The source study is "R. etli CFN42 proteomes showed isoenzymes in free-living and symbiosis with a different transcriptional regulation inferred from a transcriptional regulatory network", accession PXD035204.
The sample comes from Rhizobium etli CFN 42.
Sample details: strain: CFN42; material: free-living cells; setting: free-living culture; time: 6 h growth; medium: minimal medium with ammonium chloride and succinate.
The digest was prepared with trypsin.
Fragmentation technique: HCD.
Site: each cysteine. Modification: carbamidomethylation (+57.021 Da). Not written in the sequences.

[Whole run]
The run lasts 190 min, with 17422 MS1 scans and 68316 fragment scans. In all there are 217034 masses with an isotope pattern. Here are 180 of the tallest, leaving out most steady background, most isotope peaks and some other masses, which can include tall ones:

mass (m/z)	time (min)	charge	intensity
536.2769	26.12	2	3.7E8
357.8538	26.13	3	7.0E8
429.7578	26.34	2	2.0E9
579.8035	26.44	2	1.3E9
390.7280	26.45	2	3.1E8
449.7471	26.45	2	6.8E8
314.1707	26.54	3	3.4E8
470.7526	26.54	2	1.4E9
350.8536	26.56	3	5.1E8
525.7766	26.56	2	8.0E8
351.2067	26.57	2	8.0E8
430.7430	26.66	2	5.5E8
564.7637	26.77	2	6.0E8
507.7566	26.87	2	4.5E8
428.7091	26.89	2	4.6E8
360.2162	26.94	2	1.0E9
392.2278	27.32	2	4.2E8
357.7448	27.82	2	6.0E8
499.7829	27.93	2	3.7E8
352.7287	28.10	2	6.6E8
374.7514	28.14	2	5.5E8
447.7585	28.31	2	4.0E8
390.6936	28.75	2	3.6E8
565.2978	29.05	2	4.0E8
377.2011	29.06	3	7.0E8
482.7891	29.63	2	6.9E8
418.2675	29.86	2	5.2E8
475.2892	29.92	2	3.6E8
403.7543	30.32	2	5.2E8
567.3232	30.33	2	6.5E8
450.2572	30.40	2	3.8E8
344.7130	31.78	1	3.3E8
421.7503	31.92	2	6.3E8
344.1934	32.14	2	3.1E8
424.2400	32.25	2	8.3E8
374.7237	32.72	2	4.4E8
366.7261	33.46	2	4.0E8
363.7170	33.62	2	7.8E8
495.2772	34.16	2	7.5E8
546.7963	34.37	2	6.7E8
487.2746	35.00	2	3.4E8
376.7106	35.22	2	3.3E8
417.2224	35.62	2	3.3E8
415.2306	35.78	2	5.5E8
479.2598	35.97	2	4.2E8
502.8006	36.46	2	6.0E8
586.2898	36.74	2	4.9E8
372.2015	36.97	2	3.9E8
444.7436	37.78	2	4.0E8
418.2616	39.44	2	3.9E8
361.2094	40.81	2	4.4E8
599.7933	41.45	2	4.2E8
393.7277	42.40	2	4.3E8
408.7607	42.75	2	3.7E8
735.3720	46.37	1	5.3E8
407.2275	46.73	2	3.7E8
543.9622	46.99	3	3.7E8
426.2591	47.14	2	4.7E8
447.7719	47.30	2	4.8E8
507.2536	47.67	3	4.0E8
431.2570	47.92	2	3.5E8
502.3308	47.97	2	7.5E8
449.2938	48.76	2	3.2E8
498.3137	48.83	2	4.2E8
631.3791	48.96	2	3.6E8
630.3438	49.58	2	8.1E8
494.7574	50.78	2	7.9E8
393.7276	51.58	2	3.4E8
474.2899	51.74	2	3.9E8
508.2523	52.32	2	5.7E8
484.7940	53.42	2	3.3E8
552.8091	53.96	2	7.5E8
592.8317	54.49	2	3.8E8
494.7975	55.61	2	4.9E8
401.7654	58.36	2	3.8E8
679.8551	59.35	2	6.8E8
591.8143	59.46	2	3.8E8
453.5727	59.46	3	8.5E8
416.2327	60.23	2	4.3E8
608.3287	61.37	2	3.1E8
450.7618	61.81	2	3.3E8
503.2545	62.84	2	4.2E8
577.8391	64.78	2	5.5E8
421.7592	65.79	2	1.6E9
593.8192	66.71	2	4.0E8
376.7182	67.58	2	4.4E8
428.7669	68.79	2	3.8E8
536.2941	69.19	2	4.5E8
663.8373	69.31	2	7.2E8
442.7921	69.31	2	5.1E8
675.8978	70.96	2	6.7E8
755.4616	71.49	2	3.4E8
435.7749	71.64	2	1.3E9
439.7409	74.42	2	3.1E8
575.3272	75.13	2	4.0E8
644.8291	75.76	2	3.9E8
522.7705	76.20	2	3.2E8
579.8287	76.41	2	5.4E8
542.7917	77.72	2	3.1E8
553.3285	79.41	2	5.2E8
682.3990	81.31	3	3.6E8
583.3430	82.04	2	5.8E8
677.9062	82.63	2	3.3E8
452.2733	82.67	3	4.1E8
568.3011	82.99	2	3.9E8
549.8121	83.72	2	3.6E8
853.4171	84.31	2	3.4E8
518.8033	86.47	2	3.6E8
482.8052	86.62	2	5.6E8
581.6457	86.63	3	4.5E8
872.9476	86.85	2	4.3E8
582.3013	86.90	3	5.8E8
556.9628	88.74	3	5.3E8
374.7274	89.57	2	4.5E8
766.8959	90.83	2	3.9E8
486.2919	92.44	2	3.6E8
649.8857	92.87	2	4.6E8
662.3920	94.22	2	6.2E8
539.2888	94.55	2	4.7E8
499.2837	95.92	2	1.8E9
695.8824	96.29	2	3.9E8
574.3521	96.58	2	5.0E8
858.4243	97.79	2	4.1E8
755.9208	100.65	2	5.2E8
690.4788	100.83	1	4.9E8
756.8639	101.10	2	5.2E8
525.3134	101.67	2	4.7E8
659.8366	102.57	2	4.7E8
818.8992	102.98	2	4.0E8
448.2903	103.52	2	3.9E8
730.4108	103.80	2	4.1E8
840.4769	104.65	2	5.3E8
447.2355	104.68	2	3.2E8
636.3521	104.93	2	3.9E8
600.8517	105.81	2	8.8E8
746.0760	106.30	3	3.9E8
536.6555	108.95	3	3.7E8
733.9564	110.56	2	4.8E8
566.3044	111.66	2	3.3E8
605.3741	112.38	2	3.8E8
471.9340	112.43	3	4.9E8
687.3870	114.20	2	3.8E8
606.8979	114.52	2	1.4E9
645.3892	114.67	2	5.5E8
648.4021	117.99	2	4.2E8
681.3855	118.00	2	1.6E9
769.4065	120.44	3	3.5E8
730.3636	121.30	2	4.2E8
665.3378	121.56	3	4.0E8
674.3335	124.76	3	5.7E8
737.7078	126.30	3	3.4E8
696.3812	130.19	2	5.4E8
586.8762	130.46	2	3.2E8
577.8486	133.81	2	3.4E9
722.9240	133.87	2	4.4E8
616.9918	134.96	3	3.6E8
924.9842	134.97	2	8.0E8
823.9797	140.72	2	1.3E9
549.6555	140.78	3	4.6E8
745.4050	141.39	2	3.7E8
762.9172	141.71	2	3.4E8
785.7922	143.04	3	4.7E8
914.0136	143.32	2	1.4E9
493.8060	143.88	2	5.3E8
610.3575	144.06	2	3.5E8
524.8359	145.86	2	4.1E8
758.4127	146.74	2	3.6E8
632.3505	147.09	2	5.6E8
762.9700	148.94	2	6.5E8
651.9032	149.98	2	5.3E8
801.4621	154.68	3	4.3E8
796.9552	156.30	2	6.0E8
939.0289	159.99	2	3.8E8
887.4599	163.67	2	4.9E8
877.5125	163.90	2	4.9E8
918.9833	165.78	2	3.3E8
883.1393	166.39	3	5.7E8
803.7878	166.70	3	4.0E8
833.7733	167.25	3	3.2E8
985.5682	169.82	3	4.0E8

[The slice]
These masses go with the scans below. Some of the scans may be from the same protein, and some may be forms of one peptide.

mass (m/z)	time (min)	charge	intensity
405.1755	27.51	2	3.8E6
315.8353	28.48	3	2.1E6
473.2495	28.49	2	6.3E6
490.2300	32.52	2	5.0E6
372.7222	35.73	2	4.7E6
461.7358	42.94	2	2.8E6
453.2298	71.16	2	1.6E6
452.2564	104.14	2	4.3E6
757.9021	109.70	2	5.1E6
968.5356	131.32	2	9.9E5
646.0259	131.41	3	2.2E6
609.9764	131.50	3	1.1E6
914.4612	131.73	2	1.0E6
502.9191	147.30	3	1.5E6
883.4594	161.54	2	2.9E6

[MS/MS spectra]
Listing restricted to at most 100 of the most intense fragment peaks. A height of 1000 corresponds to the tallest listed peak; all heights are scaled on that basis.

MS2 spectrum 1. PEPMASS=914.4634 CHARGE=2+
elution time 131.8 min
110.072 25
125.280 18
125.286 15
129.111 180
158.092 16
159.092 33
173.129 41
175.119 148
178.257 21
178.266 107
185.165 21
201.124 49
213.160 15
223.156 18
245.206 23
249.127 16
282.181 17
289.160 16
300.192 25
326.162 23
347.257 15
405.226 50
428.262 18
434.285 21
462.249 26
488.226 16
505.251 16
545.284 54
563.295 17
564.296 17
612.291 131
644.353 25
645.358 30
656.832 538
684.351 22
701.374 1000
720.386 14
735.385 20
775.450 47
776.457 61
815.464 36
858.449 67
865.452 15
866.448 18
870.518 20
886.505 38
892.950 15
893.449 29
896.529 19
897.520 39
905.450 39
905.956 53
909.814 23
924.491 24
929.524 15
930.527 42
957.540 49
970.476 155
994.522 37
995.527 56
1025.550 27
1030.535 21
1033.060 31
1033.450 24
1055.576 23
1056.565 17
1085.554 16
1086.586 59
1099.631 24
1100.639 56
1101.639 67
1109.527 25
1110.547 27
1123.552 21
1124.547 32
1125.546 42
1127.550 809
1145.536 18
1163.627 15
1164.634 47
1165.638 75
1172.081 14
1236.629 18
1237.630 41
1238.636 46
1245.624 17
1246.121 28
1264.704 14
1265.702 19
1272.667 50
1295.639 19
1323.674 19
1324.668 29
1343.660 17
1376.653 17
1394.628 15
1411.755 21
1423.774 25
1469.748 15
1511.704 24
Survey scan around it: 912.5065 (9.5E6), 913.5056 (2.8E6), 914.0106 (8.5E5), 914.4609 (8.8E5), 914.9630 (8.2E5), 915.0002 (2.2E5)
Interpreted peaks: 158.092: y1-NH3; 159.092: Imm-W; 173.129: a2; 175.119: y1; 185.165: internal-IV-CO; 201.124: b2; 213.160: internal-IV; 282.181: b3-H2O; 300.192: b3; 488.226: y4-NH3; 505.251: y4; 656.832: y11++; 684.351: y6-NH3; 701.374: y6; 858.449: b7; 905.450: parent-H2O++; 905.956: parent-NH3++; 970.476: y9; 1127.550: b10; 1295.639: y11-NH3; 1323.674: b12; 1324.668: b12 M+1; 1511.704: y13-NH3
Leading candidate: SIVTDWRPGDPVWSGR (prob. 0.90)
Protein: propionyl-CoA carboxylase (pccA, Q2K830)

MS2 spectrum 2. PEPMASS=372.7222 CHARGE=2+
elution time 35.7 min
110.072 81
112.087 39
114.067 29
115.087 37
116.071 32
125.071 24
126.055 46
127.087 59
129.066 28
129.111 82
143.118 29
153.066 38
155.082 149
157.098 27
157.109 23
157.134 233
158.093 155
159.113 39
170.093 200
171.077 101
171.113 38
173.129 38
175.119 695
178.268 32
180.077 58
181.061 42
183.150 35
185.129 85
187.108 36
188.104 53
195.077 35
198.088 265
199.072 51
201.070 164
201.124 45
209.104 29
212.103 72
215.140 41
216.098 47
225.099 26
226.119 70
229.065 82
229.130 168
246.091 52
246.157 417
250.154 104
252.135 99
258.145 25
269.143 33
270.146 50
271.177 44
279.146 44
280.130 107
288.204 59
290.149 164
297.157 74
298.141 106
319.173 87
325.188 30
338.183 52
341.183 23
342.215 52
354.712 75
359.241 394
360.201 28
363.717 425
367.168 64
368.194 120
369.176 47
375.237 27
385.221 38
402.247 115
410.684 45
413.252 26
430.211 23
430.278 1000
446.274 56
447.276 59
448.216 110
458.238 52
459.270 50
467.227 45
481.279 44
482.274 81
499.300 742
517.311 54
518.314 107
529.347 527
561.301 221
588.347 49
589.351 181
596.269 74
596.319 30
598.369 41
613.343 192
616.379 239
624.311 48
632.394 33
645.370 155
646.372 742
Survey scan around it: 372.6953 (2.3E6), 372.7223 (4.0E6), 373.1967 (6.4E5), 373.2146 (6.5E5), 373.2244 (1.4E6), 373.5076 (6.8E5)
Interpreted peaks: 112.087: Imm-R-NH3; 143.118: internal-VA-CO; 157.109: y1-H2O; 157.134: internal-AL-CO; 158.093: y1-NH3; 159.113: internal-SV-CO; 171.113: internal-VA; 175.119: y1; 185.129: internal-AL; 187.108: internal-SV; 188.104: a2; 198.088: b2-H2O; 199.072: b2-NH3; 216.098: b2; 229.130: y2-NH3; 246.157: y2; 258.145: internal-SVA; 297.157: b3-H2O; 298.141: b3-NH3; 342.215: y3-NH3; 359.241: y3; 363.717: parent-H2O++; 368.194: b4-H2O; 369.176: b4-NH3; 413.252: y4-NH3; 430.278: y4; 481.279: b5-H2O; 529.347: y5; 598.369: y6-H2O; 616.379: y6
Leading candidate: QSVALAR (prob. 0.75); or QSVAIAR (prob. 0.25)
Mass alone cannot separate the I and L versions.
Protein: a variant or close relative of propionyl-CoA carboxylase (pccA, Q2K830)

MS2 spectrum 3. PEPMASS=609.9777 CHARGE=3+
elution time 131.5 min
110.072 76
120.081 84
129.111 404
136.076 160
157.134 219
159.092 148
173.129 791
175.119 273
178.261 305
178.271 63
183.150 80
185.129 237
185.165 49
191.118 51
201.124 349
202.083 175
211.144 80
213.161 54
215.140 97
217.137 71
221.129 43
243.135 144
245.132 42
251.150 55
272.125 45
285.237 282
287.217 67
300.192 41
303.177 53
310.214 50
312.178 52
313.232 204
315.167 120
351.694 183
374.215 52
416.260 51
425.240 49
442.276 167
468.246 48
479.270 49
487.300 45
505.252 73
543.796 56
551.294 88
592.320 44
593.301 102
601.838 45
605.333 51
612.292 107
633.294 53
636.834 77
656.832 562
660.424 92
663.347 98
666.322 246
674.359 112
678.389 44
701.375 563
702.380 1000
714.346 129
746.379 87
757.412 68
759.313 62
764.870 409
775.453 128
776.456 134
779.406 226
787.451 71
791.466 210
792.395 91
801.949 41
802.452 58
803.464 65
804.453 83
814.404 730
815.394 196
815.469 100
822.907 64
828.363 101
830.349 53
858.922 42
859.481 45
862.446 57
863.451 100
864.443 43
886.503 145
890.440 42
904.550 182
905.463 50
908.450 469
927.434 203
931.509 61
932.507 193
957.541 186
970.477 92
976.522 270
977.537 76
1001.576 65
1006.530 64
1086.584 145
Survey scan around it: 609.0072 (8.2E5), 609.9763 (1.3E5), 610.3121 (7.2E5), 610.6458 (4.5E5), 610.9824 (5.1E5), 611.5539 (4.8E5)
The same neutral mass as scan 1, in a different charge state and at about the same time. Shared peaks include scan 1's b2, b3, y1, y4, y6, y9 and y11++.
Interpreted peaks: 159.092: Imm-W; 173.129: a2; 175.119: y1; 201.124: b2; 300.192: b3; 505.252: y4; 656.832: y11++; 701.375: y6; 714.346: y12++; 746.379: b13-H2O++; 764.870: y13++; 814.404: y14++; 970.477: y9
Leading candidate: SIVTDWRPGDPVWSGR (prob. 0.99)
Protein: propionyl-CoA carboxylase (pccA, Q2K830)

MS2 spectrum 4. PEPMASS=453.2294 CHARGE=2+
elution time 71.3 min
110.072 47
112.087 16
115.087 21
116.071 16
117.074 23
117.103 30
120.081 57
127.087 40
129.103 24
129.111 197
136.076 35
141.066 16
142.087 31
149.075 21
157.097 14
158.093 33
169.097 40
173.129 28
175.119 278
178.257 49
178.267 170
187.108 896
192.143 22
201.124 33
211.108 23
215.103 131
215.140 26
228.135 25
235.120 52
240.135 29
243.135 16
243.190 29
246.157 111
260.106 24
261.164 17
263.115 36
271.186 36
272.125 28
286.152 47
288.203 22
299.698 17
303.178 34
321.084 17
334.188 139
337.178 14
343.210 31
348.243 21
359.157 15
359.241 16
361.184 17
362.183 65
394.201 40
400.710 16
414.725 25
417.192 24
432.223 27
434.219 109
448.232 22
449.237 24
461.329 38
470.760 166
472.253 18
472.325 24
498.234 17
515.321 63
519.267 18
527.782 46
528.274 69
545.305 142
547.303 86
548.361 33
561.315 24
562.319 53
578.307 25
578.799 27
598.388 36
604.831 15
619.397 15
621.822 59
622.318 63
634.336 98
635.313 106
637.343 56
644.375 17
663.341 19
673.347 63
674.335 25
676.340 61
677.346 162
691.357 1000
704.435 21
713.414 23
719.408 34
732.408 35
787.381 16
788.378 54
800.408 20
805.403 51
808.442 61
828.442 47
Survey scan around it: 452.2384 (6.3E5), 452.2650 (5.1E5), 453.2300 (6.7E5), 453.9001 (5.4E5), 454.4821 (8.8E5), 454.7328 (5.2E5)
Interpreted peaks: 112.087: Imm-R-NH3; 129.103: internal-VG-CO; 157.097: internal-VG; 158.093: y1-NH3; 173.129: internal-SL-CO; 175.119: y1; 187.108: a2; 201.124: internal-SL; 215.103: b2; 260.106: internal-MQ; 272.125: b3; 286.152: y2-NH3; 303.178: y2; 337.178: y6-H2O++; 359.157: b4; 417.192: y3-NH3; 434.219: y3; 547.303: y4; 634.336: y5; 673.347: y6-H2O; 674.335: y6-NH3; 691.357: y6
Leading candidate: DVGSLMQR (prob. 0.99)
Protein: Probable SAM-dependent methyltransferase protein (RHE_CH03764, Q2K3S3)

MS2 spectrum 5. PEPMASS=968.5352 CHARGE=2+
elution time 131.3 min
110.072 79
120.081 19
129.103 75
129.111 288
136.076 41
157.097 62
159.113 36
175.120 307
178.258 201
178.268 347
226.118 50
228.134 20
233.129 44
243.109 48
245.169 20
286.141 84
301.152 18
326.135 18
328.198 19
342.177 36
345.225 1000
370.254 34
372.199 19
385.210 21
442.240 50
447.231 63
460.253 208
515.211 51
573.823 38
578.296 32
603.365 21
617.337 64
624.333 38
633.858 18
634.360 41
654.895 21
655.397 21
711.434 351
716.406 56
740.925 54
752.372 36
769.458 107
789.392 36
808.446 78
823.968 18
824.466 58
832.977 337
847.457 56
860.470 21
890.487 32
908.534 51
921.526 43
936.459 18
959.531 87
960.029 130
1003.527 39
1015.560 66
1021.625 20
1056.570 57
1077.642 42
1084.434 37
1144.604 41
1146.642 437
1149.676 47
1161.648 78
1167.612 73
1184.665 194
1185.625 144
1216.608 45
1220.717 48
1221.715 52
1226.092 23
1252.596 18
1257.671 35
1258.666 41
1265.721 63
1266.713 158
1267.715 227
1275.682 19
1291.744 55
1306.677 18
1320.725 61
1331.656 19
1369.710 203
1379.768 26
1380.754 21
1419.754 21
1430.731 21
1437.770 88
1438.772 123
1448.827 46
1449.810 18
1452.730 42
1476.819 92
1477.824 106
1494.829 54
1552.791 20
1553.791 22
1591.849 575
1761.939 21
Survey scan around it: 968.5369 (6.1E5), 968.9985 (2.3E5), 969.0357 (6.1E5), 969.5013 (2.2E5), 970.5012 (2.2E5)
Interpreted peaks: 129.103: a2; 157.097: b2; 175.120: y1; 286.141: internal-LN(+0.98)G; 328.198: y3-NH3; 345.225: y3; 385.210: internal-VLN(+0.98)G; 442.240: y4-H2O; 460.253: y4; 515.211: b5; 654.895: y12++; 655.397: y12++ M+1; 711.434: y13++; 769.458: y7; 823.968: y15-H2O++; 824.466: y15-NH3++; 832.977: y15++; 890.487: y16++; 908.534: y8-NH3; 959.531: parent-H2O++; 960.029: parent-NH3++; 1021.625: y9-NH3; 1149.676: y10-NH3; 1167.612: b11; 1220.717: y11-NH3; 1221.715: y11-NH3 M+1; 1291.744: y12-NH3; 1448.827: a14; 1476.819: b14; 1477.824: b14 M+1; 1591.849: b15; 1761.939: b17
Leading candidate: VGDQDIAAQIRPVLN(+0.98)GLR (prob. 0.90)
Protein: propionyl-CoA carboxylase (pccA, Q2K830)

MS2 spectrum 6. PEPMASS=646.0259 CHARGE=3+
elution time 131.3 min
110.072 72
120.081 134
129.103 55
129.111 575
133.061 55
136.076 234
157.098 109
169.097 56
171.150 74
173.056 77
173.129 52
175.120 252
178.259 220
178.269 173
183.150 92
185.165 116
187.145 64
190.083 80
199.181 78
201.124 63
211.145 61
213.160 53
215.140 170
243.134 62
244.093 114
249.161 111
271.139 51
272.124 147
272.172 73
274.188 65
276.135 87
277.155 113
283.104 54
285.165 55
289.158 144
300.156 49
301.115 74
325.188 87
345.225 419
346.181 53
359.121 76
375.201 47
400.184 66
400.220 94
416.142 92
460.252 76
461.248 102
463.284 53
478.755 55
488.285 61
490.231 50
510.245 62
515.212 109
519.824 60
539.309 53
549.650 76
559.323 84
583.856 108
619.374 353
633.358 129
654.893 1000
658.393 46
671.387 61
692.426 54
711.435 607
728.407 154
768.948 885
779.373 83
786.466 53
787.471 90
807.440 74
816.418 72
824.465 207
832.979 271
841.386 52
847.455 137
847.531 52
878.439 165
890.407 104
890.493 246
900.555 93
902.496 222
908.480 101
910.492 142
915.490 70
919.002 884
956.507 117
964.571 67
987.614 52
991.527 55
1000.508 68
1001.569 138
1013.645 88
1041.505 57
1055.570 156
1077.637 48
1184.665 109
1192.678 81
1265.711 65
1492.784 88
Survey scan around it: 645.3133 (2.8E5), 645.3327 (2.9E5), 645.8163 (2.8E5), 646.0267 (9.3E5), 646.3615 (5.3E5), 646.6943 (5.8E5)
Same neutral mass as scan 5, at another charge and at about the same time. Shared peaks include that scan's b5, y1, y3, y4, y12++, y13++, y15++ and y16++.
Interpreted peaks: 129.103: a2; 157.098: b2; 173.056: internal-GD; 175.120: y1; 185.165: internal-VL-CO; 213.160: internal-VL; 244.093: internal-DQ; 271.139: internal-AAQ; 272.124: b3; 300.156: internal-DIA; 301.115: internal-GDQ; 345.225: y3; 359.121: internal-DQD; 400.184: b4; 416.142: internal-GDQD; 460.252: y4; 463.284: y8++; 515.212: b5; 519.824: y9++; 583.856: y10++; 619.374: y11++; 654.893: y12++; 711.435: y13++; 768.948: y14++; 816.418: b16-NH3++; 824.465: y15-NH3++; 832.979: y15++; 890.493: y16++; 910.492: y17-NH3++; 919.002: y17++
Leading candidate: VGDQDIAAQIRPVLN(+0.98)GLR (prob. 0.98)
Protein: propionyl-CoA carboxylase (pccA, Q2K830)

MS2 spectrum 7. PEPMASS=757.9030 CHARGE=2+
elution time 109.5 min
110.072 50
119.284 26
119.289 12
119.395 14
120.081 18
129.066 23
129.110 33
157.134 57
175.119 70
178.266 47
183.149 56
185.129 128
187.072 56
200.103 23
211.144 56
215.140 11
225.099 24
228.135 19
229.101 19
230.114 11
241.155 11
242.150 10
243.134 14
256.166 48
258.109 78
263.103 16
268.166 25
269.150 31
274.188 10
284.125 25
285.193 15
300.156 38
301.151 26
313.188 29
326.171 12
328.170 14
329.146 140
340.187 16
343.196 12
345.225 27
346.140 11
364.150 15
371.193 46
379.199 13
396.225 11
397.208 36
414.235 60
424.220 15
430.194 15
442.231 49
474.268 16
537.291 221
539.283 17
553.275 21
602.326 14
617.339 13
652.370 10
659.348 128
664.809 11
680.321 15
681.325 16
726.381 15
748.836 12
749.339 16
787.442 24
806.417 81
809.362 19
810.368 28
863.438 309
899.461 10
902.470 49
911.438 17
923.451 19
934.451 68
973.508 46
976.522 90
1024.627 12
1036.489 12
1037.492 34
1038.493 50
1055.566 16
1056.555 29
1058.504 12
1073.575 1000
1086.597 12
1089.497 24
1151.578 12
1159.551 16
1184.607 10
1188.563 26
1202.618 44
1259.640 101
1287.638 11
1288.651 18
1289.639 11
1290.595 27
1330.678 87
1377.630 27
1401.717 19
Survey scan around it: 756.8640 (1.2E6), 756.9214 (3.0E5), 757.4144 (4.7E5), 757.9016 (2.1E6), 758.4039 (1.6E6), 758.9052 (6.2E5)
Interpreted peaks: 120.081: Imm-F; 129.066: internal-AG; 157.134: a2; 175.119: y1; 183.149: internal-PL-CO; 185.129: b2; 187.072: internal-GE; 200.103: internal-AAG; 211.144: internal-PL; 230.114: internal-QE-CO; 256.166: b3; 258.109: internal-QE; 268.166: internal-PLG; 274.188: y2; 284.125: internal-GEP; 285.193: a4; 300.156: internal-EAV; 313.188: b4; 329.146: internal-QEA; 340.187: internal-EPL; 345.225: y3; 397.208: internal-GEPL; 414.235: a5; 424.220: b5-H2O; 442.231: b5; 474.268: y4; 537.291: y10++; 539.283: b6; 602.326: y5; 652.370: b7; 659.348: y6; 806.417: y7; 863.438: y8; 976.522: y9; 1055.566: y10-H2O; 1056.555: y10-NH3; 1073.575: y10; 1184.607: y11-H2O; 1202.618: y11; 1259.640: y12; 1330.678: y13; 1401.717: y14
Leading candidate: IAAGEPLGFGQEAVR (prob. 0.99)
Protein: propionyl-CoA carboxylase (pccA, Q2K830)
Probable second peptide in the scan: FDTINLESTETSR [z=2] - 263.103: b2; 364.150: b3; 680.321: y6; 809.362: y7; 1036.489: y9

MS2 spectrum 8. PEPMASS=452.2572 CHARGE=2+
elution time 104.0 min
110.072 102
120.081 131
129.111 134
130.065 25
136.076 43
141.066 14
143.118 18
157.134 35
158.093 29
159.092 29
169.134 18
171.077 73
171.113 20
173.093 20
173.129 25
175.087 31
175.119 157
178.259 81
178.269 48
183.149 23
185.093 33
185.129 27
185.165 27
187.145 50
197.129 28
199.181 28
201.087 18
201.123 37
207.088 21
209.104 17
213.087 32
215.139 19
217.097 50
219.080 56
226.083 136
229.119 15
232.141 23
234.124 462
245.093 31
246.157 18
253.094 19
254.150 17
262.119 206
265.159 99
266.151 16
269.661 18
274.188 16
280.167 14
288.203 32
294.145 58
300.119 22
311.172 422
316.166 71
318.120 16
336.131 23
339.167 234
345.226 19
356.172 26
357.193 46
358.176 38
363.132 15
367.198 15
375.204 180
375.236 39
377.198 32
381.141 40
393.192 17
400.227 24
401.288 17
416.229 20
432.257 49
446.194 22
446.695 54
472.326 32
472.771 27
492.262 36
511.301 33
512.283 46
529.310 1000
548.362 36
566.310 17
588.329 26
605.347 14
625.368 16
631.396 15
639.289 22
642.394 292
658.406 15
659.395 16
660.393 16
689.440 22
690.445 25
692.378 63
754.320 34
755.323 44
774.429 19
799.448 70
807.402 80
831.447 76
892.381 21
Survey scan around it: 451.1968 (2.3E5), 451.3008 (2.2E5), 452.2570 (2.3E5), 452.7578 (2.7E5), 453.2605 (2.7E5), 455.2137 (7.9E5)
Interpreted peaks: 120.081: Imm-F; 143.118: internal-IG-CO; 158.093: y1-NH3; 171.113: internal-IG; 173.129: internal-SI-CO; 175.119: y1; 185.093: internal-PS; 201.123: internal-SI; 232.141: y2; 234.124: a2; 245.093: b2-NH3; 262.119: b2; 265.159: y5++; 345.226: y3; 357.193: b3-H2O; 358.176: b3-NH3; 375.204: b3; 432.257: y4; 511.301: y5-H2O; 512.283: y5-NH3; 529.310: y5; 625.368: y6-NH3; 642.394: y6
Leading candidate: NFLPSIGR (prob. 0.99)
Protein: propionyl-CoA carboxylase (pccA, Q2K830)

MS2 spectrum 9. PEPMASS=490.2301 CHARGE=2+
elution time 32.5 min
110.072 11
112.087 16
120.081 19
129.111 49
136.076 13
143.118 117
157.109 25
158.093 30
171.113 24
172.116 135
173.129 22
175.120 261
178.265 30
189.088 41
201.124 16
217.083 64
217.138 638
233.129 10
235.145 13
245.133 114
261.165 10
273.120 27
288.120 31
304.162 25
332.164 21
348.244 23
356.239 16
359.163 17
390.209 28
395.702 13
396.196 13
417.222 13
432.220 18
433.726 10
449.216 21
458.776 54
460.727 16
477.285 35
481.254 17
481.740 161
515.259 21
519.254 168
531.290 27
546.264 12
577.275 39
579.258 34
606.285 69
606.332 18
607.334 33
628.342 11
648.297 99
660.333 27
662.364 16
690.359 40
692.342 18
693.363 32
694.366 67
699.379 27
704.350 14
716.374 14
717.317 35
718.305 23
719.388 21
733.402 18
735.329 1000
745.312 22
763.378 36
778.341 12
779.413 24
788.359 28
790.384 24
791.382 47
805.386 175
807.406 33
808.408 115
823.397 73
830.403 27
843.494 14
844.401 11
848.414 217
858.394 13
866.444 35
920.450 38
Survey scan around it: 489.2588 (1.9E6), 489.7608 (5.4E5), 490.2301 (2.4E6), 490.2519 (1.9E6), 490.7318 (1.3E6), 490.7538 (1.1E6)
Interpreted peaks: 112.087: Imm-R-NH3; 157.109: y1-H2O; 158.093: y1-NH3; 175.120: y1; 189.088: a2; 217.083: b2; 288.120: b3; 515.259: y5-CH4SO; 579.258: y5; 628.342: y6-CH4SO; 692.342: y6; 699.379: y7-CH4SO; 763.378: y7
Leading candidate: SEAIEAM(+15.99)GR (prob. 0.90)
Protein: propionyl-CoA carboxylase (pccA, Q2K830)
Probable second peptide in the scan: RYEGALDR [z=2] - 449.216: b3; 531.290: y5; 577.275: b5; 660.333: y6; 690.359: b6; 805.386: b7; 823.397: y7

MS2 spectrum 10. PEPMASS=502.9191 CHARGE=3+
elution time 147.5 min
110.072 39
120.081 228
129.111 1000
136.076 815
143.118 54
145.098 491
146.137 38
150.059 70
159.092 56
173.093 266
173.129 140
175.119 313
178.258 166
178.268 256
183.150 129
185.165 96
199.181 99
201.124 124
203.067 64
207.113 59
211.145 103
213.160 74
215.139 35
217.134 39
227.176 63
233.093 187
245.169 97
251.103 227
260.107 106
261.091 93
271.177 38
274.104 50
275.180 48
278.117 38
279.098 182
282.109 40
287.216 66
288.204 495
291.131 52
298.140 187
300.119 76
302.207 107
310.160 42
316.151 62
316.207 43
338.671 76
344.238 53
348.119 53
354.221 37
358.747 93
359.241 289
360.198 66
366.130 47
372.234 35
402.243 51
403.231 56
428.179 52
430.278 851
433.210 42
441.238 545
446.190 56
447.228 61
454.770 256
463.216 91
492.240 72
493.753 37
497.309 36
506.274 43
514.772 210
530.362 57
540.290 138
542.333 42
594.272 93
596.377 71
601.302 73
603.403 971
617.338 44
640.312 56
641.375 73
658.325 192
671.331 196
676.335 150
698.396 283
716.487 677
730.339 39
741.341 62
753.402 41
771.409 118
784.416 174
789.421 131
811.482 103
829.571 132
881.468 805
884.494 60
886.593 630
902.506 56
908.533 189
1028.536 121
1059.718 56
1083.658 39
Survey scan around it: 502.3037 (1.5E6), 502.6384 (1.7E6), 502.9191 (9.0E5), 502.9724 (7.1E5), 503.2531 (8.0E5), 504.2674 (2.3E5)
Interpreted peaks: 110.072: Imm-H; 120.081: Imm-F; 136.076: Imm-Y; 175.119: y1; 251.103: a2; 261.091: b2-H2O; 271.177: y2-NH3; 279.098: b2; 288.204: y2; 298.140: internal-DSL-H2O; 316.151: internal-DSL; 348.119: b3-H2O; 366.130: b3; 403.231: y3; 441.238: y7++; 463.216: internal-DSLF; 514.772: y8++; 540.290: y4; 594.272: internal-PLMHD; 671.331: y5; 784.416: y6; 881.468: y7; 1028.536: y8
Leading candidate: YDSLFPLMHDLR (prob. 0.99)
Protein: Probable SAM-dependent methyltransferase protein (RHE_CH03764, Q2K3S3)

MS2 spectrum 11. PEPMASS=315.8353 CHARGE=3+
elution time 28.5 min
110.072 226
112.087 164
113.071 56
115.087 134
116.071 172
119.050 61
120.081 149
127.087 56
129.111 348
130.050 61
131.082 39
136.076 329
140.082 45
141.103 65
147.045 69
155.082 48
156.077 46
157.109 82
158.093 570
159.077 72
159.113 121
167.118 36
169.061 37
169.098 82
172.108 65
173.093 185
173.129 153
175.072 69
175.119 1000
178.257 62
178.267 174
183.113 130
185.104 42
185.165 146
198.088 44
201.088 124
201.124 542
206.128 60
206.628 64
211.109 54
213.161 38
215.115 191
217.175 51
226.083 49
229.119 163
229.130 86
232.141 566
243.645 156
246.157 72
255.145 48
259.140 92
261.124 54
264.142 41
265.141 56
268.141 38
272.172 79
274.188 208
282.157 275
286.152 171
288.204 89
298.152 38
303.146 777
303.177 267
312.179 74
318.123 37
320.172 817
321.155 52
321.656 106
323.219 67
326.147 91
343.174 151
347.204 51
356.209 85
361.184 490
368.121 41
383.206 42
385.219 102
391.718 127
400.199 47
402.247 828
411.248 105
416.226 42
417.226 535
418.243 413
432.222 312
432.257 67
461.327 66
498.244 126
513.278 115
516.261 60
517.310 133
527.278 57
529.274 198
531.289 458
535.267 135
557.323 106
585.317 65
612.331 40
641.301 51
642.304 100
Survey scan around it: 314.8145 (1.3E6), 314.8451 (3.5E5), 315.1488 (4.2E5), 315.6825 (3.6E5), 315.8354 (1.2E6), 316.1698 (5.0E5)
Interpreted peaks: 112.087: Imm-R-NH3; 136.076: Imm-Y; 157.109: y1-H2O; 158.093: y1-NH3; 175.119: y1; 215.115: y2-NH3; 232.141: y2; 265.141: y5++; 303.146: b2-NH3; 320.172: b2; 343.174: y3-H2O; 361.184: y3; 383.206: y7-NH3++; 391.718: y7++; 400.199: b3-NH3; 417.226: b3; 432.222: y4; 529.274: y5; 557.323: a5; 585.317: b5
Leading candidate: YRPPAEGR (prob. 0.99)
Protein: propionyl-CoA carboxylase (pccA, Q2K830)

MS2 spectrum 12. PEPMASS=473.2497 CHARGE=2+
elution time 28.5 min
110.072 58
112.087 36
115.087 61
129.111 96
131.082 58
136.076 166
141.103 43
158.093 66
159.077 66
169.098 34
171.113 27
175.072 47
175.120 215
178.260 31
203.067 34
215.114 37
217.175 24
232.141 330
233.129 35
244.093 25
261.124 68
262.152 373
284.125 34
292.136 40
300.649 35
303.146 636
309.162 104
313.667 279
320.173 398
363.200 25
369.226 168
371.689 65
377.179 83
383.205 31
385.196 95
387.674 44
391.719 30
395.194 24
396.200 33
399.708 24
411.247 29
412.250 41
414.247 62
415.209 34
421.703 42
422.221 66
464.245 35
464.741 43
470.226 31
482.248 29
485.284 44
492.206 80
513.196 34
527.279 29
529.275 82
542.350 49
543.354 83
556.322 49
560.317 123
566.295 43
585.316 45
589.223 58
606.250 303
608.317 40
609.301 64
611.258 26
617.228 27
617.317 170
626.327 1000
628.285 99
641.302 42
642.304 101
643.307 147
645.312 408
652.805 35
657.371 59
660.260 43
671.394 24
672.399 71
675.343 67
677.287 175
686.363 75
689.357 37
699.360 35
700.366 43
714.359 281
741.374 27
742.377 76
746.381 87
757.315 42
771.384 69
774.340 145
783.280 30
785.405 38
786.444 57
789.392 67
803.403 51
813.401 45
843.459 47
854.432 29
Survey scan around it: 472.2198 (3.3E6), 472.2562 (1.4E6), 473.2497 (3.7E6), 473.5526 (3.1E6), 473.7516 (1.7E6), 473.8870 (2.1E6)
The same neutral mass as scan 11, at another charge and at about the same time. Recurring here: that scan's b2, b5, y1, y2, y5 and y7++.
Interpreted peaks: 112.087: Imm-R-NH3; 136.076: Imm-Y; 141.103: internal-PA-CO; 158.093: y1-NH3; 169.098: internal-PA; 175.120: y1; 215.114: y2-NH3; 232.141: y2; 303.146: b2-NH3; 313.667: y6++; 320.173: b2; 383.205: y7-NH3++; 391.719: y7++; 395.194: internal-PPAE; 464.245: parent-H2O++; 464.741: parent-NH3++; 529.275: y5; 585.316: b5; 608.317: y6-H2O; 609.301: y6-NH3; 626.327: y6; 686.363: a6; 714.359: b6; 771.384: b7
Leading candidate: YRPPAEGR (prob. 0.99)
Protein: propionyl-CoA carboxylase (pccA, Q2K830)
Probable second peptide in the scan: NNRPYPANDDSR [z=3] - 262.152: y2; 377.179: y3; 385.196: b3; 482.248: b4; 492.206: y4; 606.250: y5; 645.312: b5; 677.287: y6; 774.340: y7; 813.401: b7

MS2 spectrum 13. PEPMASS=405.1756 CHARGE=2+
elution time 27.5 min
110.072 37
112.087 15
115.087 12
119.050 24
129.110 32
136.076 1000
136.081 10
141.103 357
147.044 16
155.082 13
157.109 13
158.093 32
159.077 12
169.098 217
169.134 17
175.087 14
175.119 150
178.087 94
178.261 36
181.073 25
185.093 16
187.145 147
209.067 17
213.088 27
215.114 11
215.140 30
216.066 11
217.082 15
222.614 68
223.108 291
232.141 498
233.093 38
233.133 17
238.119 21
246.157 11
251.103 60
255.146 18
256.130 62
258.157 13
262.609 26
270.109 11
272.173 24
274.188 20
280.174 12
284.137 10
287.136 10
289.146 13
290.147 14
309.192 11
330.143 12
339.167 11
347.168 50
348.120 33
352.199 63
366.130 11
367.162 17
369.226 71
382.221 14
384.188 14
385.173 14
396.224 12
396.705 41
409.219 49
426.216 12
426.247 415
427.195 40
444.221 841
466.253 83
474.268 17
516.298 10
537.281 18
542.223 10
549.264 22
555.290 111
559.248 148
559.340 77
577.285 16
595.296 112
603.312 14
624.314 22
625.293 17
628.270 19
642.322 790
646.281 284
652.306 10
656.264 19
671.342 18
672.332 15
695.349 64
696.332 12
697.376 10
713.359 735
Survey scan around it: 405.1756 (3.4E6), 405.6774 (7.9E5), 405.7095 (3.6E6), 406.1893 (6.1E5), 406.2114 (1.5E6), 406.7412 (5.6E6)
Interpreted peaks: 112.087: Imm-R-NH3; 136.076: Imm-Y; 157.109: y1-H2O; 158.093: y1-NH3; 175.119: y1; 185.093: internal-DP-CO; 213.088: internal-DP; 215.114: y2-NH3; 222.614: y4++; 223.108: a2; 232.141: y2; 233.093: b2-H2O; 251.103: b2; 270.109: internal-PDG; 330.143: y3-NH3; 347.168: y3; 348.120: b3-H2O; 366.130: b3; 427.195: y4-NH3; 444.221: y4; 542.223: y5-NH3; 559.248: y5; 628.270: y6-H2O; 646.281: y6
Leading candidate: YSDPDGR (prob. 0.99)
Protein: Probable SAM-dependent methyltransferase protein (RHE_CH03764, Q2K3S3)

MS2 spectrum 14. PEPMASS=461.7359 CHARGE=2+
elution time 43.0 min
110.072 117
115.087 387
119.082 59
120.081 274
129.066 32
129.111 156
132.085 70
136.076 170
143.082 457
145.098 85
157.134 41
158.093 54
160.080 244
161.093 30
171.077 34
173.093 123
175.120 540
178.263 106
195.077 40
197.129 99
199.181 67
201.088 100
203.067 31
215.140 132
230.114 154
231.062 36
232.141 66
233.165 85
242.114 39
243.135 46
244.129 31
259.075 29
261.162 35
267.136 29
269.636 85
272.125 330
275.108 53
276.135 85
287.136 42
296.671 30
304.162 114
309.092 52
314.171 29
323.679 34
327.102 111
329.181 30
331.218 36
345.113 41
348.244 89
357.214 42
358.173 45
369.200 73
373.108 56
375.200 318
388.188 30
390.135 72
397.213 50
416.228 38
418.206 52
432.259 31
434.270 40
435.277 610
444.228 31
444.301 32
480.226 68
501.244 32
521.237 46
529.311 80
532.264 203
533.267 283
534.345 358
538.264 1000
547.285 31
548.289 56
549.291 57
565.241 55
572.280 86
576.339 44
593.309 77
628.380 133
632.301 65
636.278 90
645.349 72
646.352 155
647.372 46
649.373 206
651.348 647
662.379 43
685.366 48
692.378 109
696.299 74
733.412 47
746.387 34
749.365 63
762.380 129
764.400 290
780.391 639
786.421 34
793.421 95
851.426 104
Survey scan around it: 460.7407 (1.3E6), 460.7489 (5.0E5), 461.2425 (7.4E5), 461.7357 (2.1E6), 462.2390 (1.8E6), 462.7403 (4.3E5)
Interpreted peaks: 115.087: a2; 136.076: Imm-Y; 143.082: b2; 158.093: y1-NH3; 173.093: internal-AE-CO; 175.120: y1; 201.088: internal-AE; 215.140: internal-EI-CO; 243.135: internal-EI; 244.129: a3; 269.636: y4++; 272.125: b3; 287.136: y2-NH3; 304.162: y2; 314.171: internal-AEI; 358.173: y3-NH3; 375.200: y3; 521.237: y4-NH3; 538.264: y4; 651.348: y5; 762.380: y6-H2O; 780.391: y6; 851.426: y7
Leading candidate: AAEIYAER (prob. 0.99)
Protein: Probable SAM-dependent methyltransferase protein (RHE_CH03764, Q2K3S3)

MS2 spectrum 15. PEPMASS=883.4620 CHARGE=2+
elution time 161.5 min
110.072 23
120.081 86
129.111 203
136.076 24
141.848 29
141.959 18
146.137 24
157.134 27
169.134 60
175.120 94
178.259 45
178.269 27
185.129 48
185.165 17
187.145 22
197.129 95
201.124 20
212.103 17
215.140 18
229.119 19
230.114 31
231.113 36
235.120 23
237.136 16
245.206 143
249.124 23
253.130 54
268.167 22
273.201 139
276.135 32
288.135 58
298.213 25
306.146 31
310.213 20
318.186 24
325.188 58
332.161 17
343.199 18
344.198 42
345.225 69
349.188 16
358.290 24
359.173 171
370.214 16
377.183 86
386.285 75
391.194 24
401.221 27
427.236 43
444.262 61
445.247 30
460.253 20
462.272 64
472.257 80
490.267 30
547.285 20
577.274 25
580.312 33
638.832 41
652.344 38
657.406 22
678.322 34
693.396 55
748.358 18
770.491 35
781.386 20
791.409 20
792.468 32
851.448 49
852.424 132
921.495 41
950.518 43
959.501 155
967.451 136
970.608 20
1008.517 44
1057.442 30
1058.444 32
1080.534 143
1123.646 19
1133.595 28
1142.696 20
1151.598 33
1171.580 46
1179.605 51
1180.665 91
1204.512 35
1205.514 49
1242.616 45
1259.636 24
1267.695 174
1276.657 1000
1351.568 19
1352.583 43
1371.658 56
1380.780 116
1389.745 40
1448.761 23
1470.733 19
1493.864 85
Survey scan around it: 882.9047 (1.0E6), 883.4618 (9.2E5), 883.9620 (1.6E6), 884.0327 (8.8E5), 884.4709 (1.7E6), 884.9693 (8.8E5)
Interpreted peaks: 120.081: Imm-F; 136.076: Imm-Y; 175.120: y1; 276.135: b3; 288.135: internal-GFT-H2O; 306.146: internal-GFT; 310.213: internal-LPV; 349.188: a4; 359.173: b4-H2O; 377.183: b4; 462.272: a5; 472.257: b5-H2O; 490.267: b5; 638.832: y11++; 652.344: y5; 781.386: y6; 852.424: y7; 967.451: y8; 1080.534: y9; 1179.605: y10; 1259.636: y11-NH3; 1276.657: y11; 1389.745: y12
Leading candidate: AGFTLPVIDAENYTVR (prob. 0.99)
Protein: Probable SAM-dependent methyltransferase protein (RHE_CH03764, Q2K3S3)

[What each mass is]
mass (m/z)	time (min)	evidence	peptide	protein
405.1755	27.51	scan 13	YSDPDGR	Probable SAM-dependent methyltransferase protein (Q2K3S3)
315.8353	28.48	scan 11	YRPPAEGR	pccA
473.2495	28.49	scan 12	YRPPAEGR	pccA
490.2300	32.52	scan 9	SEAIEAM(+15.99)GR	pccA
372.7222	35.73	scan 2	QSVALAR (I or L uncertain)	a variant or close relative of pccA
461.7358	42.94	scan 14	AAEIYAER	Probable SAM-dependent methyltransferase protein (Q2K3S3)
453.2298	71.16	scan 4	DVGSLMQR	Probable SAM-dependent methyltransferase protein (Q2K3S3)
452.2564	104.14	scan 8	NFLPSIGR	pccA
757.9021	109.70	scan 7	IAAGEPLGFGQEAVR	pccA
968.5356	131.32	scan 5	VGDQDIAAQIRPVLN(+0.98)GLR	pccA
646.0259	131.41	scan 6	VGDQDIAAQIRPVLN(+0.98)GLR	pccA
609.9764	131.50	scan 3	SIVTDWRPGDPVWSGR	pccA
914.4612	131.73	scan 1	SIVTDWRPGDPVWSGR	pccA
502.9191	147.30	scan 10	YDSLFPLMHDLR	Probable SAM-dependent methyltransferase protein (Q2K3S3)
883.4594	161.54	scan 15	AGFTLPVIDAENYTVR	Probable SAM-dependent methyltransferase protein (Q2K3S3)

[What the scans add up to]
- Scans 1, 2, 3, 5, 6, 7, 8, 9, 11 and 12: 7 peptides of propionyl-CoA carboxylase (pccA, Q2K830) or of its close relatives.
- Scans 4, 10, 13, 14 and 15: 5 peptides of Probable SAM-dependent methyltransferase protein (RHE_CH03764, Q2K3S3). These scans cover residues 176-211 and 235-249 of its 294 residues.